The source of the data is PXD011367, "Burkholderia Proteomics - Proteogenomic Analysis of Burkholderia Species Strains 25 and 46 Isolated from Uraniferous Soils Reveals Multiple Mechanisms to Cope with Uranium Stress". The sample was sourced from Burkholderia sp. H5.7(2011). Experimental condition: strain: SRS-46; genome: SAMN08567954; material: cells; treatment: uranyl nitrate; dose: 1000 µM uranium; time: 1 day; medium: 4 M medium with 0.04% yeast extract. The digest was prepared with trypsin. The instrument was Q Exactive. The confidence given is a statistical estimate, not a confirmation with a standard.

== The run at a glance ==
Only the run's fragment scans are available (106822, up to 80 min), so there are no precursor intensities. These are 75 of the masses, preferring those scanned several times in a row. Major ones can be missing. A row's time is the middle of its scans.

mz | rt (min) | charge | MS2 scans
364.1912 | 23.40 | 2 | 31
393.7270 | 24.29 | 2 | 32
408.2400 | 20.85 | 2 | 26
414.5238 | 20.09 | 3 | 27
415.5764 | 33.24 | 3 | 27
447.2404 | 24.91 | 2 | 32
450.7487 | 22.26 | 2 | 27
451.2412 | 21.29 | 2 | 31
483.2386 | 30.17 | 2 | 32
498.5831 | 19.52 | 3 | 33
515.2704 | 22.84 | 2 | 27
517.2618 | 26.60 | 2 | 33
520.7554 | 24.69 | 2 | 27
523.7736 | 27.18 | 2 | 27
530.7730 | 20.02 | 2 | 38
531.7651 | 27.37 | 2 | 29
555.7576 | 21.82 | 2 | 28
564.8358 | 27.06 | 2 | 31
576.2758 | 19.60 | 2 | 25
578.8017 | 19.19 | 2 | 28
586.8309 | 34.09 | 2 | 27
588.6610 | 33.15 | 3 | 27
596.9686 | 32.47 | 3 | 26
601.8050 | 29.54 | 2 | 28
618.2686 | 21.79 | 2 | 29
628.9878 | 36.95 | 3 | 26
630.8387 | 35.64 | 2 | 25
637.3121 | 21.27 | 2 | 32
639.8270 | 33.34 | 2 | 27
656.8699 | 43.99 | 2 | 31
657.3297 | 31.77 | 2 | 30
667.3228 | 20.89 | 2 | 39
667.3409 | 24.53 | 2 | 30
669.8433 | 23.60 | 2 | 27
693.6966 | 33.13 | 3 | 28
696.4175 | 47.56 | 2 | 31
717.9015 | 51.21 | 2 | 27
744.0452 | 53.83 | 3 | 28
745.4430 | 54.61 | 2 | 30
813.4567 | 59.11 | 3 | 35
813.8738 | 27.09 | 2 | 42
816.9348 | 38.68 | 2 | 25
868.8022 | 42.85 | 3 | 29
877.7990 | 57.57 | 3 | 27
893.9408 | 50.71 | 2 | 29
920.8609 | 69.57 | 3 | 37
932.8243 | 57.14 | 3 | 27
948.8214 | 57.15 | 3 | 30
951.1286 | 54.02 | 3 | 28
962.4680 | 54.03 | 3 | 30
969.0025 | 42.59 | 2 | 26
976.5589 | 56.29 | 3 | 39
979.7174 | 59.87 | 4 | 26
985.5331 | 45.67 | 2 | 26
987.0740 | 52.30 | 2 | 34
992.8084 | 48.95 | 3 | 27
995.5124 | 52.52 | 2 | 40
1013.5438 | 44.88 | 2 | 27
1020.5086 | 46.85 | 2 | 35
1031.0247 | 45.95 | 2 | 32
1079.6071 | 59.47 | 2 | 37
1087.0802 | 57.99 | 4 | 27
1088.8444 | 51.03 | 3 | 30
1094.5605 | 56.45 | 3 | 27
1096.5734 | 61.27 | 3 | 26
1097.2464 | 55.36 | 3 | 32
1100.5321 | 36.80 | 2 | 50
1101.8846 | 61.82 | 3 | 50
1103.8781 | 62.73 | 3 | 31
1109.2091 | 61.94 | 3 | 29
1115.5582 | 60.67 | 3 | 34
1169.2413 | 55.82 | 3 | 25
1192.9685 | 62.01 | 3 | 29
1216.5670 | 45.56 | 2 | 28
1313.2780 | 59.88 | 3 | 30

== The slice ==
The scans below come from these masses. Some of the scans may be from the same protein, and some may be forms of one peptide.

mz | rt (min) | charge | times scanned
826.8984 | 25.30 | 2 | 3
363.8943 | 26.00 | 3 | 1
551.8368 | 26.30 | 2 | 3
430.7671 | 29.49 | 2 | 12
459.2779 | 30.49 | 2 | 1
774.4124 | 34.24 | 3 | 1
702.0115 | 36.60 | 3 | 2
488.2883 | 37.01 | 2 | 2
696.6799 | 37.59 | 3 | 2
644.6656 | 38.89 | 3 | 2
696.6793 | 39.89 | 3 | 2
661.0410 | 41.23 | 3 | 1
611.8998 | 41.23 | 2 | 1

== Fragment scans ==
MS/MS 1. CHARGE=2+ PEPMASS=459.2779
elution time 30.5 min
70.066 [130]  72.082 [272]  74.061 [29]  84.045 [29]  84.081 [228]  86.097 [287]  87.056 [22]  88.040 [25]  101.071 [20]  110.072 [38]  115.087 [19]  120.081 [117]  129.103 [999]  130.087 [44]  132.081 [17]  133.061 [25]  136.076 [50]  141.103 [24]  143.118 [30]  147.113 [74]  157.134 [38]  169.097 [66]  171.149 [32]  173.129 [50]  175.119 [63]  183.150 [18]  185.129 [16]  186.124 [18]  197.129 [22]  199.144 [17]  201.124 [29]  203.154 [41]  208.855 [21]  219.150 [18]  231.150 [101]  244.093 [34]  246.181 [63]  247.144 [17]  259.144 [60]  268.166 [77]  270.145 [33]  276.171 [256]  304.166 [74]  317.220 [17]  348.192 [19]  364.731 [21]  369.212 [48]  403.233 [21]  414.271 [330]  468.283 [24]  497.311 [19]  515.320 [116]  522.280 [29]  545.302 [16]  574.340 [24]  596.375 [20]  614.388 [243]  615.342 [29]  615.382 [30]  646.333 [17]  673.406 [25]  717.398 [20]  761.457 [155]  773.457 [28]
Top candidate: (cam)-VFVTPAVK
Estimated probability: 0.85
Other contenders: other (confidence 0.15)
Protein: Large ribosomal subunit protein uL3 (rplC, A0A081V0Y6, Burkholderia cepacia)
Ion assignments: y1 at 147.113, y2 at 246.181, y3 at 317.220, y4 at 414.271, y5 at 515.320, y6 at 614.388, y7 at 761.457, b2 at 304.166, b3 at 403.233, y1-NH3 at 130.087, y5-H2O at 497.311, y6-H2O at 596.375, a1 at 129.103, a2 at 276.171, PA-CO internal at 141.103, PA internal at 169.097, VT-CO internal at 173.129, VT internal at 201.124, FV-CO internal at 219.150, FV internal at 247.144, PAV internal at 268.166, TPA internal at 270.145, FVT internal at 348.192, VTPA internal at 369.212, Imm-P at 70.066, Imm-V at 72.082, Imm-T at 74.061, Imm-K-NH3 at 84.081, Imm-F at 120.081

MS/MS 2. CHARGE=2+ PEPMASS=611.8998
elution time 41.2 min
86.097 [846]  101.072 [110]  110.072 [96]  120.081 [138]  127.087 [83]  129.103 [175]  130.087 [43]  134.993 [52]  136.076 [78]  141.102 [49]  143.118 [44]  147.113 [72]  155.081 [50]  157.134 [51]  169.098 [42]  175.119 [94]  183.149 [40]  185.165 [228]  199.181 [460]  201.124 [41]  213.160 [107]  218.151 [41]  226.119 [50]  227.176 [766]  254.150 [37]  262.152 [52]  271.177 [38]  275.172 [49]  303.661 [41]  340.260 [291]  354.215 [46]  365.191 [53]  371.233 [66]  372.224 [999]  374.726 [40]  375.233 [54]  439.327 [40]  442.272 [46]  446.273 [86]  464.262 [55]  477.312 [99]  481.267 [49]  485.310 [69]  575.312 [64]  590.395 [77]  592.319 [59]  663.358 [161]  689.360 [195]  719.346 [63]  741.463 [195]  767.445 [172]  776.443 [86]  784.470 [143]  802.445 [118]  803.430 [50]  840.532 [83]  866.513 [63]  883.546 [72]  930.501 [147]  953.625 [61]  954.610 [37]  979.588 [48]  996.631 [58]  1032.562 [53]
Top candidate: LLLVK(carb)GAIPGAK
Estimated probability: 0.90
Other contenders: none close
Protein: Large ribosomal subunit protein uL3 (rplC, A0A081V0Y6, Burkholderia cepacia)
Ion assignments: y1 at 147.113, y2 at 218.151, y3 at 275.172, y4 at 372.224, y5 at 485.310, y8 at 784.470, y9 at 883.546, y9++ at 442.272, b2 at 227.176, b3 at 340.260, b4 at 439.327, y1-H2O at 129.103, y1-NH3 at 130.087, y2-NH3 at 201.124, y4-H2O at 354.215, y8-NH3 at 767.445, y9-NH3 at 866.513, y10-NH3 at 979.588, a2 at 199.181, PG-CO internal at 127.087, PG internal at 155.081, LV-CO internal at 185.165, LV internal at 213.160, PGA internal at 226.119, VK(carb) internal at 271.177, Imm-L/I at 86.097

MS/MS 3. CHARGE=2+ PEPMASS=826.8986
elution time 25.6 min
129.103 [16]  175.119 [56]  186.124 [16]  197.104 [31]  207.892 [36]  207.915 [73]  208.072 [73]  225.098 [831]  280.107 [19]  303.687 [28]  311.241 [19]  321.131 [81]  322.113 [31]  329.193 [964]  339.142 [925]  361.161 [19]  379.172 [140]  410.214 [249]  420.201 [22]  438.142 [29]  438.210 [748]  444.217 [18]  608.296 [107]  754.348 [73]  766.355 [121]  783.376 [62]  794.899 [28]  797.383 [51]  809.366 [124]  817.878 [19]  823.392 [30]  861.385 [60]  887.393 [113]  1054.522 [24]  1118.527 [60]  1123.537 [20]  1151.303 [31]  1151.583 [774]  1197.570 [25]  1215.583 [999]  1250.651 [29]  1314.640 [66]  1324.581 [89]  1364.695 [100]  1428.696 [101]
Top candidate: none found

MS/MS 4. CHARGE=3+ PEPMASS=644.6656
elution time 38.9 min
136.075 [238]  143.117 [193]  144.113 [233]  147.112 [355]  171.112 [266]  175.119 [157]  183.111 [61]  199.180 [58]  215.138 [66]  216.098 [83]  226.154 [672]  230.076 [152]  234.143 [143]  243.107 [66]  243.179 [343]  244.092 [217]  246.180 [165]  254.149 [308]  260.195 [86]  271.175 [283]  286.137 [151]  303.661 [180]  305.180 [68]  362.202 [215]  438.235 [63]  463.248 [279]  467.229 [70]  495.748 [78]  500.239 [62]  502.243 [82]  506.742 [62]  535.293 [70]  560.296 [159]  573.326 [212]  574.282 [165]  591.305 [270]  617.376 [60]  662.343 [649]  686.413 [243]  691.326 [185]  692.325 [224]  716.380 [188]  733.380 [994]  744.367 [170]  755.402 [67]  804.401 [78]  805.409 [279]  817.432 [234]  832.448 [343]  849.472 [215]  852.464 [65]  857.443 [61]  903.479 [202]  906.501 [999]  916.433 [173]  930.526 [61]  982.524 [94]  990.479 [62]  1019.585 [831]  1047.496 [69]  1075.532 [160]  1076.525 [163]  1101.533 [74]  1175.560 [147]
Top candidate: no confident match

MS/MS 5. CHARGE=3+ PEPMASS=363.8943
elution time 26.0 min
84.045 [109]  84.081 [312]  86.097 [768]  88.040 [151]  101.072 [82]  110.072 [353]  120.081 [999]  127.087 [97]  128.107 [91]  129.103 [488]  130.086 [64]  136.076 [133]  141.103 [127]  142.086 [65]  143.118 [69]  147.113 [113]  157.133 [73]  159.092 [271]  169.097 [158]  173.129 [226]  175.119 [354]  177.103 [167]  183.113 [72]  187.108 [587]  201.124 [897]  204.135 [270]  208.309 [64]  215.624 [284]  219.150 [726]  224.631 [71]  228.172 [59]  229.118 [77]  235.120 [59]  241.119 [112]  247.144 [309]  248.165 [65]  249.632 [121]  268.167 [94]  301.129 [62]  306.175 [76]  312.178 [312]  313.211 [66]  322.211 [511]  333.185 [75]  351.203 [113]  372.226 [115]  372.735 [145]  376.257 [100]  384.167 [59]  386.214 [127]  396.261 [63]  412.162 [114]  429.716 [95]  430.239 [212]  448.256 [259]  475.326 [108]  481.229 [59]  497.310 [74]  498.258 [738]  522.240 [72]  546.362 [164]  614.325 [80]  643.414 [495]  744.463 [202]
Top candidate: VFVTPAVKTK
Estimated probability: 0.99
Other contenders: none close
Protein: Large ribosomal subunit protein uL3 (rplC, A0A081V0Y6, Burkholderia cepacia)
Ion assignments: y1 at 147.113, y3 at 376.257, y4 at 475.326, y5 at 546.362, y6 at 643.414, y6++ at 322.211, y7 at 744.463, y7++ at 372.735, b2 at 247.144, y1-H2O at 129.103, y1-NH3 at 130.086, a2 at 219.150, PAV internal at 268.167, PAVK internal at 396.261, PAVKT internal at 497.310, Imm-K-NH3 at 84.081, Imm-F at 120.081

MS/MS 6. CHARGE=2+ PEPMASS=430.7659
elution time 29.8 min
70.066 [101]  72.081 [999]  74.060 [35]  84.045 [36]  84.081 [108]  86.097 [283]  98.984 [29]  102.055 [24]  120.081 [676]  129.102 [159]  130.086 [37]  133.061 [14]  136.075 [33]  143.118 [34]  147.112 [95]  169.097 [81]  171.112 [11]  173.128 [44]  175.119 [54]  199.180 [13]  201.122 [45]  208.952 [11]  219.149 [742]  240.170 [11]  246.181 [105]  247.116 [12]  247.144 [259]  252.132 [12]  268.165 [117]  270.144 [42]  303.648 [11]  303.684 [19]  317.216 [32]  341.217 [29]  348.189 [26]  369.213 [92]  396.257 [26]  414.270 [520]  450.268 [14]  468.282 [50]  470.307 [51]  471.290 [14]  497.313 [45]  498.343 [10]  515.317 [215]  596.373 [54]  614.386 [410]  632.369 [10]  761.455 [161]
Relative to scan 1, the neutral mass is about 57.02 Da lighter. Recurring here: scan 1's y1, y2, y3, y4, y5, y6 and y7. Shifted by that mass: that scan's b2 to 247.144.
Top candidate: VFVTPAVK
Estimated probability: 0.99
Other contenders: none close
Protein: Large ribosomal subunit protein uL3 (rplC, A0A081V0Y6, Burkholderia cepacia)
Ion assignments: y1 at 147.112, y2 at 246.181, y3 at 317.216, y4 at 414.270, y5 at 515.317, y6 at 614.386, y7 at 761.455, b2 at 247.144, y1-H2O at 129.102, y1-NH3 at 130.086, y4-H2O at 396.257, y6-H2O at 596.373, a2 at 219.149, AV-CO internal at 143.118, PA internal at 169.097, AV internal at 171.112, VT-CO internal at 173.128, VT internal at 201.122, TPA-H2O internal at 252.132, PAV internal at 268.165, TPA internal at 270.144, FVT internal at 348.189, VTPA internal at 369.213, Imm-P at 70.066, Imm-V at 72.081, Imm-T at 74.060, Imm-K-NH3 at 84.081, Imm-F at 120.081

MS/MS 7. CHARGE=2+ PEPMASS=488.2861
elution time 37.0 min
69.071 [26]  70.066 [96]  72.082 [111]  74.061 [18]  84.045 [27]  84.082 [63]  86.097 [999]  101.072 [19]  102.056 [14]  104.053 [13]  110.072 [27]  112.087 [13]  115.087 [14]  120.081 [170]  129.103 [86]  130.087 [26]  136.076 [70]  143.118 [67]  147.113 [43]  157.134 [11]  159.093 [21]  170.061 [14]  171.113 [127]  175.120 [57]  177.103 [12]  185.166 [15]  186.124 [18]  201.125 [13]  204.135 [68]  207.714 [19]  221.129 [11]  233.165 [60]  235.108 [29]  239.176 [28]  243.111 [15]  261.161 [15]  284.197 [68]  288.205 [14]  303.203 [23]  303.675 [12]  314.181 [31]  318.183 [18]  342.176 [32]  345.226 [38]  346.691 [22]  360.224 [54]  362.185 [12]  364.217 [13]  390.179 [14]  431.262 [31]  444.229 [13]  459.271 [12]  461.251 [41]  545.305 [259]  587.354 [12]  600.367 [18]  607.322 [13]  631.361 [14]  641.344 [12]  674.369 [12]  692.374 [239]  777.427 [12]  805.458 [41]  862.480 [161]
Top candidate: unassigned

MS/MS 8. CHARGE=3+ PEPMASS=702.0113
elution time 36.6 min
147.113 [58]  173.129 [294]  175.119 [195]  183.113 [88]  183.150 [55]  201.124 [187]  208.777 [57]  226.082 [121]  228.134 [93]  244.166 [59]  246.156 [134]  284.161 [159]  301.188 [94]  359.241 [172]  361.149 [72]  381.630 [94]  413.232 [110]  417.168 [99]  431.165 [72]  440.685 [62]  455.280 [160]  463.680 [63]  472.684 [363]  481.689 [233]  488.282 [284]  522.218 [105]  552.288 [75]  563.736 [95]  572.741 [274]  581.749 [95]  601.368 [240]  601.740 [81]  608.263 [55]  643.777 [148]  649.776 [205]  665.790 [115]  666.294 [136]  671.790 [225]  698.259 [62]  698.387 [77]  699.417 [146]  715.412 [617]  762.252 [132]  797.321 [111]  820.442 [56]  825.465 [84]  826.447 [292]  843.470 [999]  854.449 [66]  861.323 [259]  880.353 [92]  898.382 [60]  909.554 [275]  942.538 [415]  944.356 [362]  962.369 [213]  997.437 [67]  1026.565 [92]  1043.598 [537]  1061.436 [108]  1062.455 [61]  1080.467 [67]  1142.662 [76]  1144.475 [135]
Top candidate: M(ox)TGHM(ox)GDVTVTVQNLEIAR
Estimated probability: 0.98
Other contenders: none close
Protein: Large ribosomal subunit protein uL3 (rplC, A0A081V0Y6, Burkholderia cepacia)
Ion assignments: y1 at 175.119, y2 at 246.156, y3 at 359.241, y4 at 488.282, y5 at 601.368, y5++ at 301.188, y6 at 715.412, y7 at 843.470, y8 at 942.538, y9 at 1043.598, y10 at 1142.662, b7 at 762.252, b7++ at 381.630, b8 at 861.323, b8++ at 431.165, b9 at 962.369, b9++ at 481.689, b10 at 1061.436, b11++ at 581.749, y6-NH3 at 698.387, y7-H2O at 825.465, y7-NH3 at 826.447, y7-H2O++ at 413.232, y9-NH3 at 1026.565, b7-CH4SO at 698.259, b8-CH4SO at 797.321, b9-H2O at 944.356, b9-H2O++ at 472.684, b10-CH4SO at 997.437, b10-H2O++ at 522.218, b11-H2O at 1144.475, b11-H2O++ at 572.741, VT-CO internal at 173.129, VT-H2O internal at 183.113, VT internal at 201.124, VQ internal at 228.134

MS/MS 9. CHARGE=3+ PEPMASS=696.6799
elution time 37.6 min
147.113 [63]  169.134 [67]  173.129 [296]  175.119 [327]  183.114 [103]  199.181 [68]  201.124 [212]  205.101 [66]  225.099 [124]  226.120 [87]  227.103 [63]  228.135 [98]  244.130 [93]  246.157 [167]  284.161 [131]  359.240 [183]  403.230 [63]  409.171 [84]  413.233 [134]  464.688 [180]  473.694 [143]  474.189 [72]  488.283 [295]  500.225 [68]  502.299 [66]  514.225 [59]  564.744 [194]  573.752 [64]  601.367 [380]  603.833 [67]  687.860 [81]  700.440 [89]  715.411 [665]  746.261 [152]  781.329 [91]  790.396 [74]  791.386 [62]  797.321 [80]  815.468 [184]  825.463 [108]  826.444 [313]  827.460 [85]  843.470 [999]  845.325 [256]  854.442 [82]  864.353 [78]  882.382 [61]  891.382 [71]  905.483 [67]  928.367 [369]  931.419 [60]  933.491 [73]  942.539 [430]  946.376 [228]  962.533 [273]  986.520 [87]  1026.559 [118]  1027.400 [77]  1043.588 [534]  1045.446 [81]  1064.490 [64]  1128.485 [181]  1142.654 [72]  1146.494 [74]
Against scan 8, this peptide measures about 15.99 Da lighter. Shared peaks include scan 8's y3, y4, y5, y6, y7, y8, y9 and y10. Shifted by that mass, divided by the ion's charge: that scan's b7 to 746.261, b8 to 845.325, b9 to 946.376, b9++ to 473.694, b10 to 1045.446.
Top candidate: MTGHM(ox)GDVTVTVQNLEIAR
Estimated probability: 0.80
Other contenders: M(ox)TGHMGDVTVTVQNLEIAR (confidence 0.15)
Protein: Large ribosomal subunit protein uL3 (rplC, A0A081V0Y6, Burkholderia cepacia)
Ion assignments (first sequence): y1 at 175.119, y2 at 246.157, y3 at 359.240, y4 at 488.283, y5 at 601.367, y6 at 715.411, y7 at 843.470, y8 at 942.539, y9 at 1043.588, y10 at 1142.654, b7 at 746.261, b8 at 845.325, b9 at 946.376, b9++ at 473.694, b10 at 1045.446, b11 at 1146.494, b11++ at 573.752, y7-H2O at 825.463, y7-NH3 at 826.444, y7-H2O++ at 413.233, y9-NH3 at 1026.559, b8-CH4SO at 781.329, b9-CH4SO at 882.382, b9-H2O at 928.367, b9-H2O++ at 464.688, b10-H2O++ at 514.225, b11-H2O at 1128.485, b11-H2O++ at 564.744, a2 at 205.101, VT-CO internal at 173.129, VT-H2O internal at 183.114, VT internal at 201.124, VQ internal at 228.135

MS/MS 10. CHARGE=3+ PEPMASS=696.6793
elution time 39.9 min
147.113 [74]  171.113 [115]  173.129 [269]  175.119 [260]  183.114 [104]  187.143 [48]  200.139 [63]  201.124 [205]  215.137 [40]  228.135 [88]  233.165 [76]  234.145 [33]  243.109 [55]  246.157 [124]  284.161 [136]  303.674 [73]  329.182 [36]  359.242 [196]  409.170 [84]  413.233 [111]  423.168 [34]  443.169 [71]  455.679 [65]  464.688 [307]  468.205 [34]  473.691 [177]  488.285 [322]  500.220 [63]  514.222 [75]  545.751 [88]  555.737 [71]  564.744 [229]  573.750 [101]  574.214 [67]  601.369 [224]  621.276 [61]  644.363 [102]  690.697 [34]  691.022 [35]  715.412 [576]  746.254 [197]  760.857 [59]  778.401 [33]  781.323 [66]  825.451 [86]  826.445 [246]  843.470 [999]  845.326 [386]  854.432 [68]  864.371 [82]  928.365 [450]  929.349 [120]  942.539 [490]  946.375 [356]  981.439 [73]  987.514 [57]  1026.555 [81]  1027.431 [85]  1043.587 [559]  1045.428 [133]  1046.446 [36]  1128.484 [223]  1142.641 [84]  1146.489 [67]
Relative to scan 8, the neutral mass is about 16.00 Da lighter. The peaks in common include scan 8's y3, y4, y5, y6, y7, y8, y9 and y10. Moved by the same mass, divided by the ion's charge: that scan's b7 to 746.254, b8 to 845.326, b8++ to 423.168, b9 to 946.375, b9++ to 473.691.
Top candidate: M(ox)TGHMGDVTVTVQNLEIAR
Estimated probability: 0.55
Other contenders: MTGHM(ox)GDVTVTVQNLEIAR (confidence 0.45)
Protein: Large ribosomal subunit protein uL3 (rplC, A0A081V0Y6, Burkholderia cepacia)
Ion assignments (first sequence): y1 at 175.119, y2 at 246.157, y3 at 359.242, y4 at 488.285, y5 at 601.369, y6 at 715.412, y7 at 843.470, y8 at 942.539, y9 at 1043.587, y10 at 1142.641, b4 at 443.169, b5 at 574.214, b7 at 746.254, b8 at 845.326, b8++ at 423.168, b9 at 946.375, b9++ at 473.691, b11 at 1146.489, b11++ at 573.750, y7-H2O at 825.451, y7-NH3 at 826.445, y7-H2O++ at 413.233, y9-NH3 at 1026.555, b9-H2O at 928.365, b9-H2O++ at 464.688, b10-H2O at 1027.431, b10-H2O++ at 514.222, b11-H2O at 1128.484, b11-H2O++ at 564.744, VT-CO internal at 173.129, VT-H2O internal at 183.114, VQ-CO internal at 200.139, VT internal at 201.124, VQ internal at 228.135, QN internal at 243.109, TVQ internal at 329.182

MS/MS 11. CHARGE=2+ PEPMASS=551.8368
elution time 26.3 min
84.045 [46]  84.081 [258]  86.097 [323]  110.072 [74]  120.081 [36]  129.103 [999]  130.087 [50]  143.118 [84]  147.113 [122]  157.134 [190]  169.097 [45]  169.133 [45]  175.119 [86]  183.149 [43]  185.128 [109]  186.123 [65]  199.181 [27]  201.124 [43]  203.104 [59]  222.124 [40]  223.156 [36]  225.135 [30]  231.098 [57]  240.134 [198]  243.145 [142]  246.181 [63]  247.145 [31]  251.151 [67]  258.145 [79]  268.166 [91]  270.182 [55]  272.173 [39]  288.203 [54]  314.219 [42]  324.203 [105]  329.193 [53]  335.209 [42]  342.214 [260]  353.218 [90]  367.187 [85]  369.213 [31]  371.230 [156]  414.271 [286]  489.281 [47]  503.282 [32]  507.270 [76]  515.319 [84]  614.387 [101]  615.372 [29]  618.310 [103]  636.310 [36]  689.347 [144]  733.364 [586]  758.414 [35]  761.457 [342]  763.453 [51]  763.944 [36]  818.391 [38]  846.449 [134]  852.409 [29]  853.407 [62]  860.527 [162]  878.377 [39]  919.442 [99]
Against scan 1, the neutral mass is about 185.12 Da heavier. The peaks in common include that scan's y1, y2, y4, y5, y6 and y7. Shifted by that mass: scan 1's b2 to 489.281 (b5 here).
Top candidate: GGKVFVTPAVK
Estimated probability: 0.99
Other contenders: none close
Protein: Large ribosomal subunit protein uL3 (rplC, A0A081V0Y6, Burkholderia cepacia)
Ion assignments: y1 at 147.113, y2 at 246.181, y4 at 414.271, y5 at 515.319, y6 at 614.387, y7 at 761.457, y8 at 860.527, b3 at 243.145, b4 at 342.214, b5 at 489.281, y1-H2O at 129.103, y1-NH3 at 130.087, b3-H2O at 225.135, b4-H2O at 324.203, a4 at 314.219, PAV internal at 268.166, VTPA internal at 369.213, Imm-K-NH3 at 84.081, Imm-F at 120.081
Probably co-isolated: ALTEADGDLAK (2+), giving b2 at 185.128, y5 at 503.282, y6 at 618.310, y7 at 689.347, y8 at 818.391, y9 at 919.442

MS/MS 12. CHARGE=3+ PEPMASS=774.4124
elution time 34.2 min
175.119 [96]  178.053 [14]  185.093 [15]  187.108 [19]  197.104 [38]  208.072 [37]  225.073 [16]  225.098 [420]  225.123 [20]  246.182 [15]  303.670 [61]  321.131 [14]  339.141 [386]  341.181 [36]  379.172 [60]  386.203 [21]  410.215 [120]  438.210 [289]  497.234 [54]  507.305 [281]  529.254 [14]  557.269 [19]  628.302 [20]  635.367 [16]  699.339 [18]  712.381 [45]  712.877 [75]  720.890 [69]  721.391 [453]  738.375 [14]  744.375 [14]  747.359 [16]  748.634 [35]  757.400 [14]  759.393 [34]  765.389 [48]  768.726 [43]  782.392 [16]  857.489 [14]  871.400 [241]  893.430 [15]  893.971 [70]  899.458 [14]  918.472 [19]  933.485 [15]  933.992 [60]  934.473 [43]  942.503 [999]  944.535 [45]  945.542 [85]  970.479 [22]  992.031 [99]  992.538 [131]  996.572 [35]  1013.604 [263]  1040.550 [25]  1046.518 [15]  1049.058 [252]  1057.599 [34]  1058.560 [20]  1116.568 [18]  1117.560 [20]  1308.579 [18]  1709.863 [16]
Top candidate: unidentified

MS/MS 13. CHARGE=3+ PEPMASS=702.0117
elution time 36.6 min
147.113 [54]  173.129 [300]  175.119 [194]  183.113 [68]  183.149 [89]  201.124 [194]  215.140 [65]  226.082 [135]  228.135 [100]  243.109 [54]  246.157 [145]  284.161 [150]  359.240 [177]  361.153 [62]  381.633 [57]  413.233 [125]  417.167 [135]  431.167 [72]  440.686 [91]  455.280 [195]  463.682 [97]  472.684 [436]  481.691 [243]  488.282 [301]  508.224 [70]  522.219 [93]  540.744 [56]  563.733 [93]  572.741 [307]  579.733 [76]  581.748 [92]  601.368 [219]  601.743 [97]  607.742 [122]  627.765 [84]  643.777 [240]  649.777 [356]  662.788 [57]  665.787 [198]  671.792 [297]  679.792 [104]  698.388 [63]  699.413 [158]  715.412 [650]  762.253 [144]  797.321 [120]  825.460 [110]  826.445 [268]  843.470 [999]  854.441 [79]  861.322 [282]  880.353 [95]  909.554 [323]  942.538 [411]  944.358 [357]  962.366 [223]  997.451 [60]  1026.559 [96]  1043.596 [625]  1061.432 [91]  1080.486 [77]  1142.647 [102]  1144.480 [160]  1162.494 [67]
Same precursor as scan 8 and at about the same time. Shared peaks include scan 8's y3, y4, y5, y6, y7, y8, y9 and y10.
Top candidate: M(ox)TGHM(ox)GDVTVTVQNLEIAR
Estimated probability: 0.98
Other contenders: none close
Protein: Large ribosomal subunit protein uL3 (rplC, A0A081V0Y6, Burkholderia cepacia)
Ion assignments: y1 at 175.119, y2 at 246.157, y3 at 359.240, y4 at 488.282, y5 at 601.368, y6 at 715.412, y7 at 843.470, y8 at 942.538, y9 at 1043.596, y10 at 1142.647, b7 at 762.253, b7++ at 381.633, b8 at 861.322, b8++ at 431.167, b9 at 962.366, b9++ at 481.691, b10 at 1061.432, b11 at 1162.494, b11++ at 581.748, y6-NH3 at 698.388, y7-H2O at 825.460, y7-NH3 at 826.445, y7-H2O++ at 413.233, y9-NH3 at 1026.559, b8-CH4SO at 797.321, b9-H2O at 944.358, b9-H2O++ at 472.684, b10-H2O++ at 522.219, b11-H2O at 1144.480, b11-H2O++ at 572.741, VT-CO internal at 173.129, VT-H2O internal at 183.113, VT internal at 201.124, VQ internal at 228.135, QN internal at 243.109

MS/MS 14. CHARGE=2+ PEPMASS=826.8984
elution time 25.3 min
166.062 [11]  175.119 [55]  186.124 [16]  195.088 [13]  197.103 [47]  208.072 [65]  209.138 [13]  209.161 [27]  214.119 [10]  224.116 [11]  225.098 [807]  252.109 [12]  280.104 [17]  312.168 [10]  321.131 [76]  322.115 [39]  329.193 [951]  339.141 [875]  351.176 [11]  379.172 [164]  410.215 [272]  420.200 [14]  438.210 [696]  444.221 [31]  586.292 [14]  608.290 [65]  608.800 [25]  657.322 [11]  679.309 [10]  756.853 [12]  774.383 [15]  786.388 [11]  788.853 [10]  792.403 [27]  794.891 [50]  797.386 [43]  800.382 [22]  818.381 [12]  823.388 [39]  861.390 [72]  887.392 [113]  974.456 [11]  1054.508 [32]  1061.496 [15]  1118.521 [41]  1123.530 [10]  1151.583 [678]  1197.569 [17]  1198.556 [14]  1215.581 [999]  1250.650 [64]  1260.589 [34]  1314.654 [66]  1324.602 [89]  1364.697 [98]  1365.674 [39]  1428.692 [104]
Top candidate: unknown

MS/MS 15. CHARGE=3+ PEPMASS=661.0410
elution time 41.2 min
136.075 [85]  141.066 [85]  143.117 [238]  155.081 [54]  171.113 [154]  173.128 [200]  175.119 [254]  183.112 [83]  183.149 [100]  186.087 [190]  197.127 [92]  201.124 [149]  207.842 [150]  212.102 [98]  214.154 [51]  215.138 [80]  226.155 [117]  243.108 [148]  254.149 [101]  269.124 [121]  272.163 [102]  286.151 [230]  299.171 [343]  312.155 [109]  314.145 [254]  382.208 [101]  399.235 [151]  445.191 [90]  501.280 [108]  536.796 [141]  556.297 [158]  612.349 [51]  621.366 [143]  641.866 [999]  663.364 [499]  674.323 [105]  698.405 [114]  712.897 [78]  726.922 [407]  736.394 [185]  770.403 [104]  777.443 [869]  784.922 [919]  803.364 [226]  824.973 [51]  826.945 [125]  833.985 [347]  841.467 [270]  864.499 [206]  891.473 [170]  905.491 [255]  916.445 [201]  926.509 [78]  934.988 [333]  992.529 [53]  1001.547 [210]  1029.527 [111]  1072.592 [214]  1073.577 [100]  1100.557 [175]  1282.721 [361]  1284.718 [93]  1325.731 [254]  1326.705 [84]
Top candidate: unassigned
Several fragments fit a peptide of similar m/z: GAGGALTGLPIAHKDVFVTR (3+), giving y1 at 175.119, b3 at 186.087, b4 at 243.108, b5 at 314.145, y6 at 736.394, y7 at 864.499, y8 at 1001.547, y9 at 1072.592, y11 at 1282.721

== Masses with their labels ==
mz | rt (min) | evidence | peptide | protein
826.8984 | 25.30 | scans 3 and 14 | unknown | -
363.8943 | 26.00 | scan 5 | VFVTPAVKTK | rplC
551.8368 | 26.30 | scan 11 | GGKVFVTPAVK | rplC
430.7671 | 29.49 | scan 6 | VFVTPAVK | rplC
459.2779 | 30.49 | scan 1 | (cam)-VFVTPAVK | rplC
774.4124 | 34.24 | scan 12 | unknown | -
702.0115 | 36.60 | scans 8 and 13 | M(ox)TGHM(ox)GDVTVTVQNLEIAR | rplC
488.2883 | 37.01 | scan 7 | unknown | -
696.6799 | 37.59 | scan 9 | MTGHM(ox)GDVTVTVQNLEIAR (site uncertain) | rplC
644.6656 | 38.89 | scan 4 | unknown | -
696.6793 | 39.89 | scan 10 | M(ox)TGHMGDVTVTVQNLEIAR (site uncertain) | rplC
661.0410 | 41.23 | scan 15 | unknown | -
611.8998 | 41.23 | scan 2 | LLLVK(carb)GAIPGAK | rplC

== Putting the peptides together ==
- Scans 1, 2, 5, 6, 8, 9, 10, 11 and 13: 5 peptides of Large ribosomal subunit protein uL3 (rplC, A0A081V0Y6, Burkholderia cepacia). These scans cover residues 164-182 and 189-213 of its 216 residues.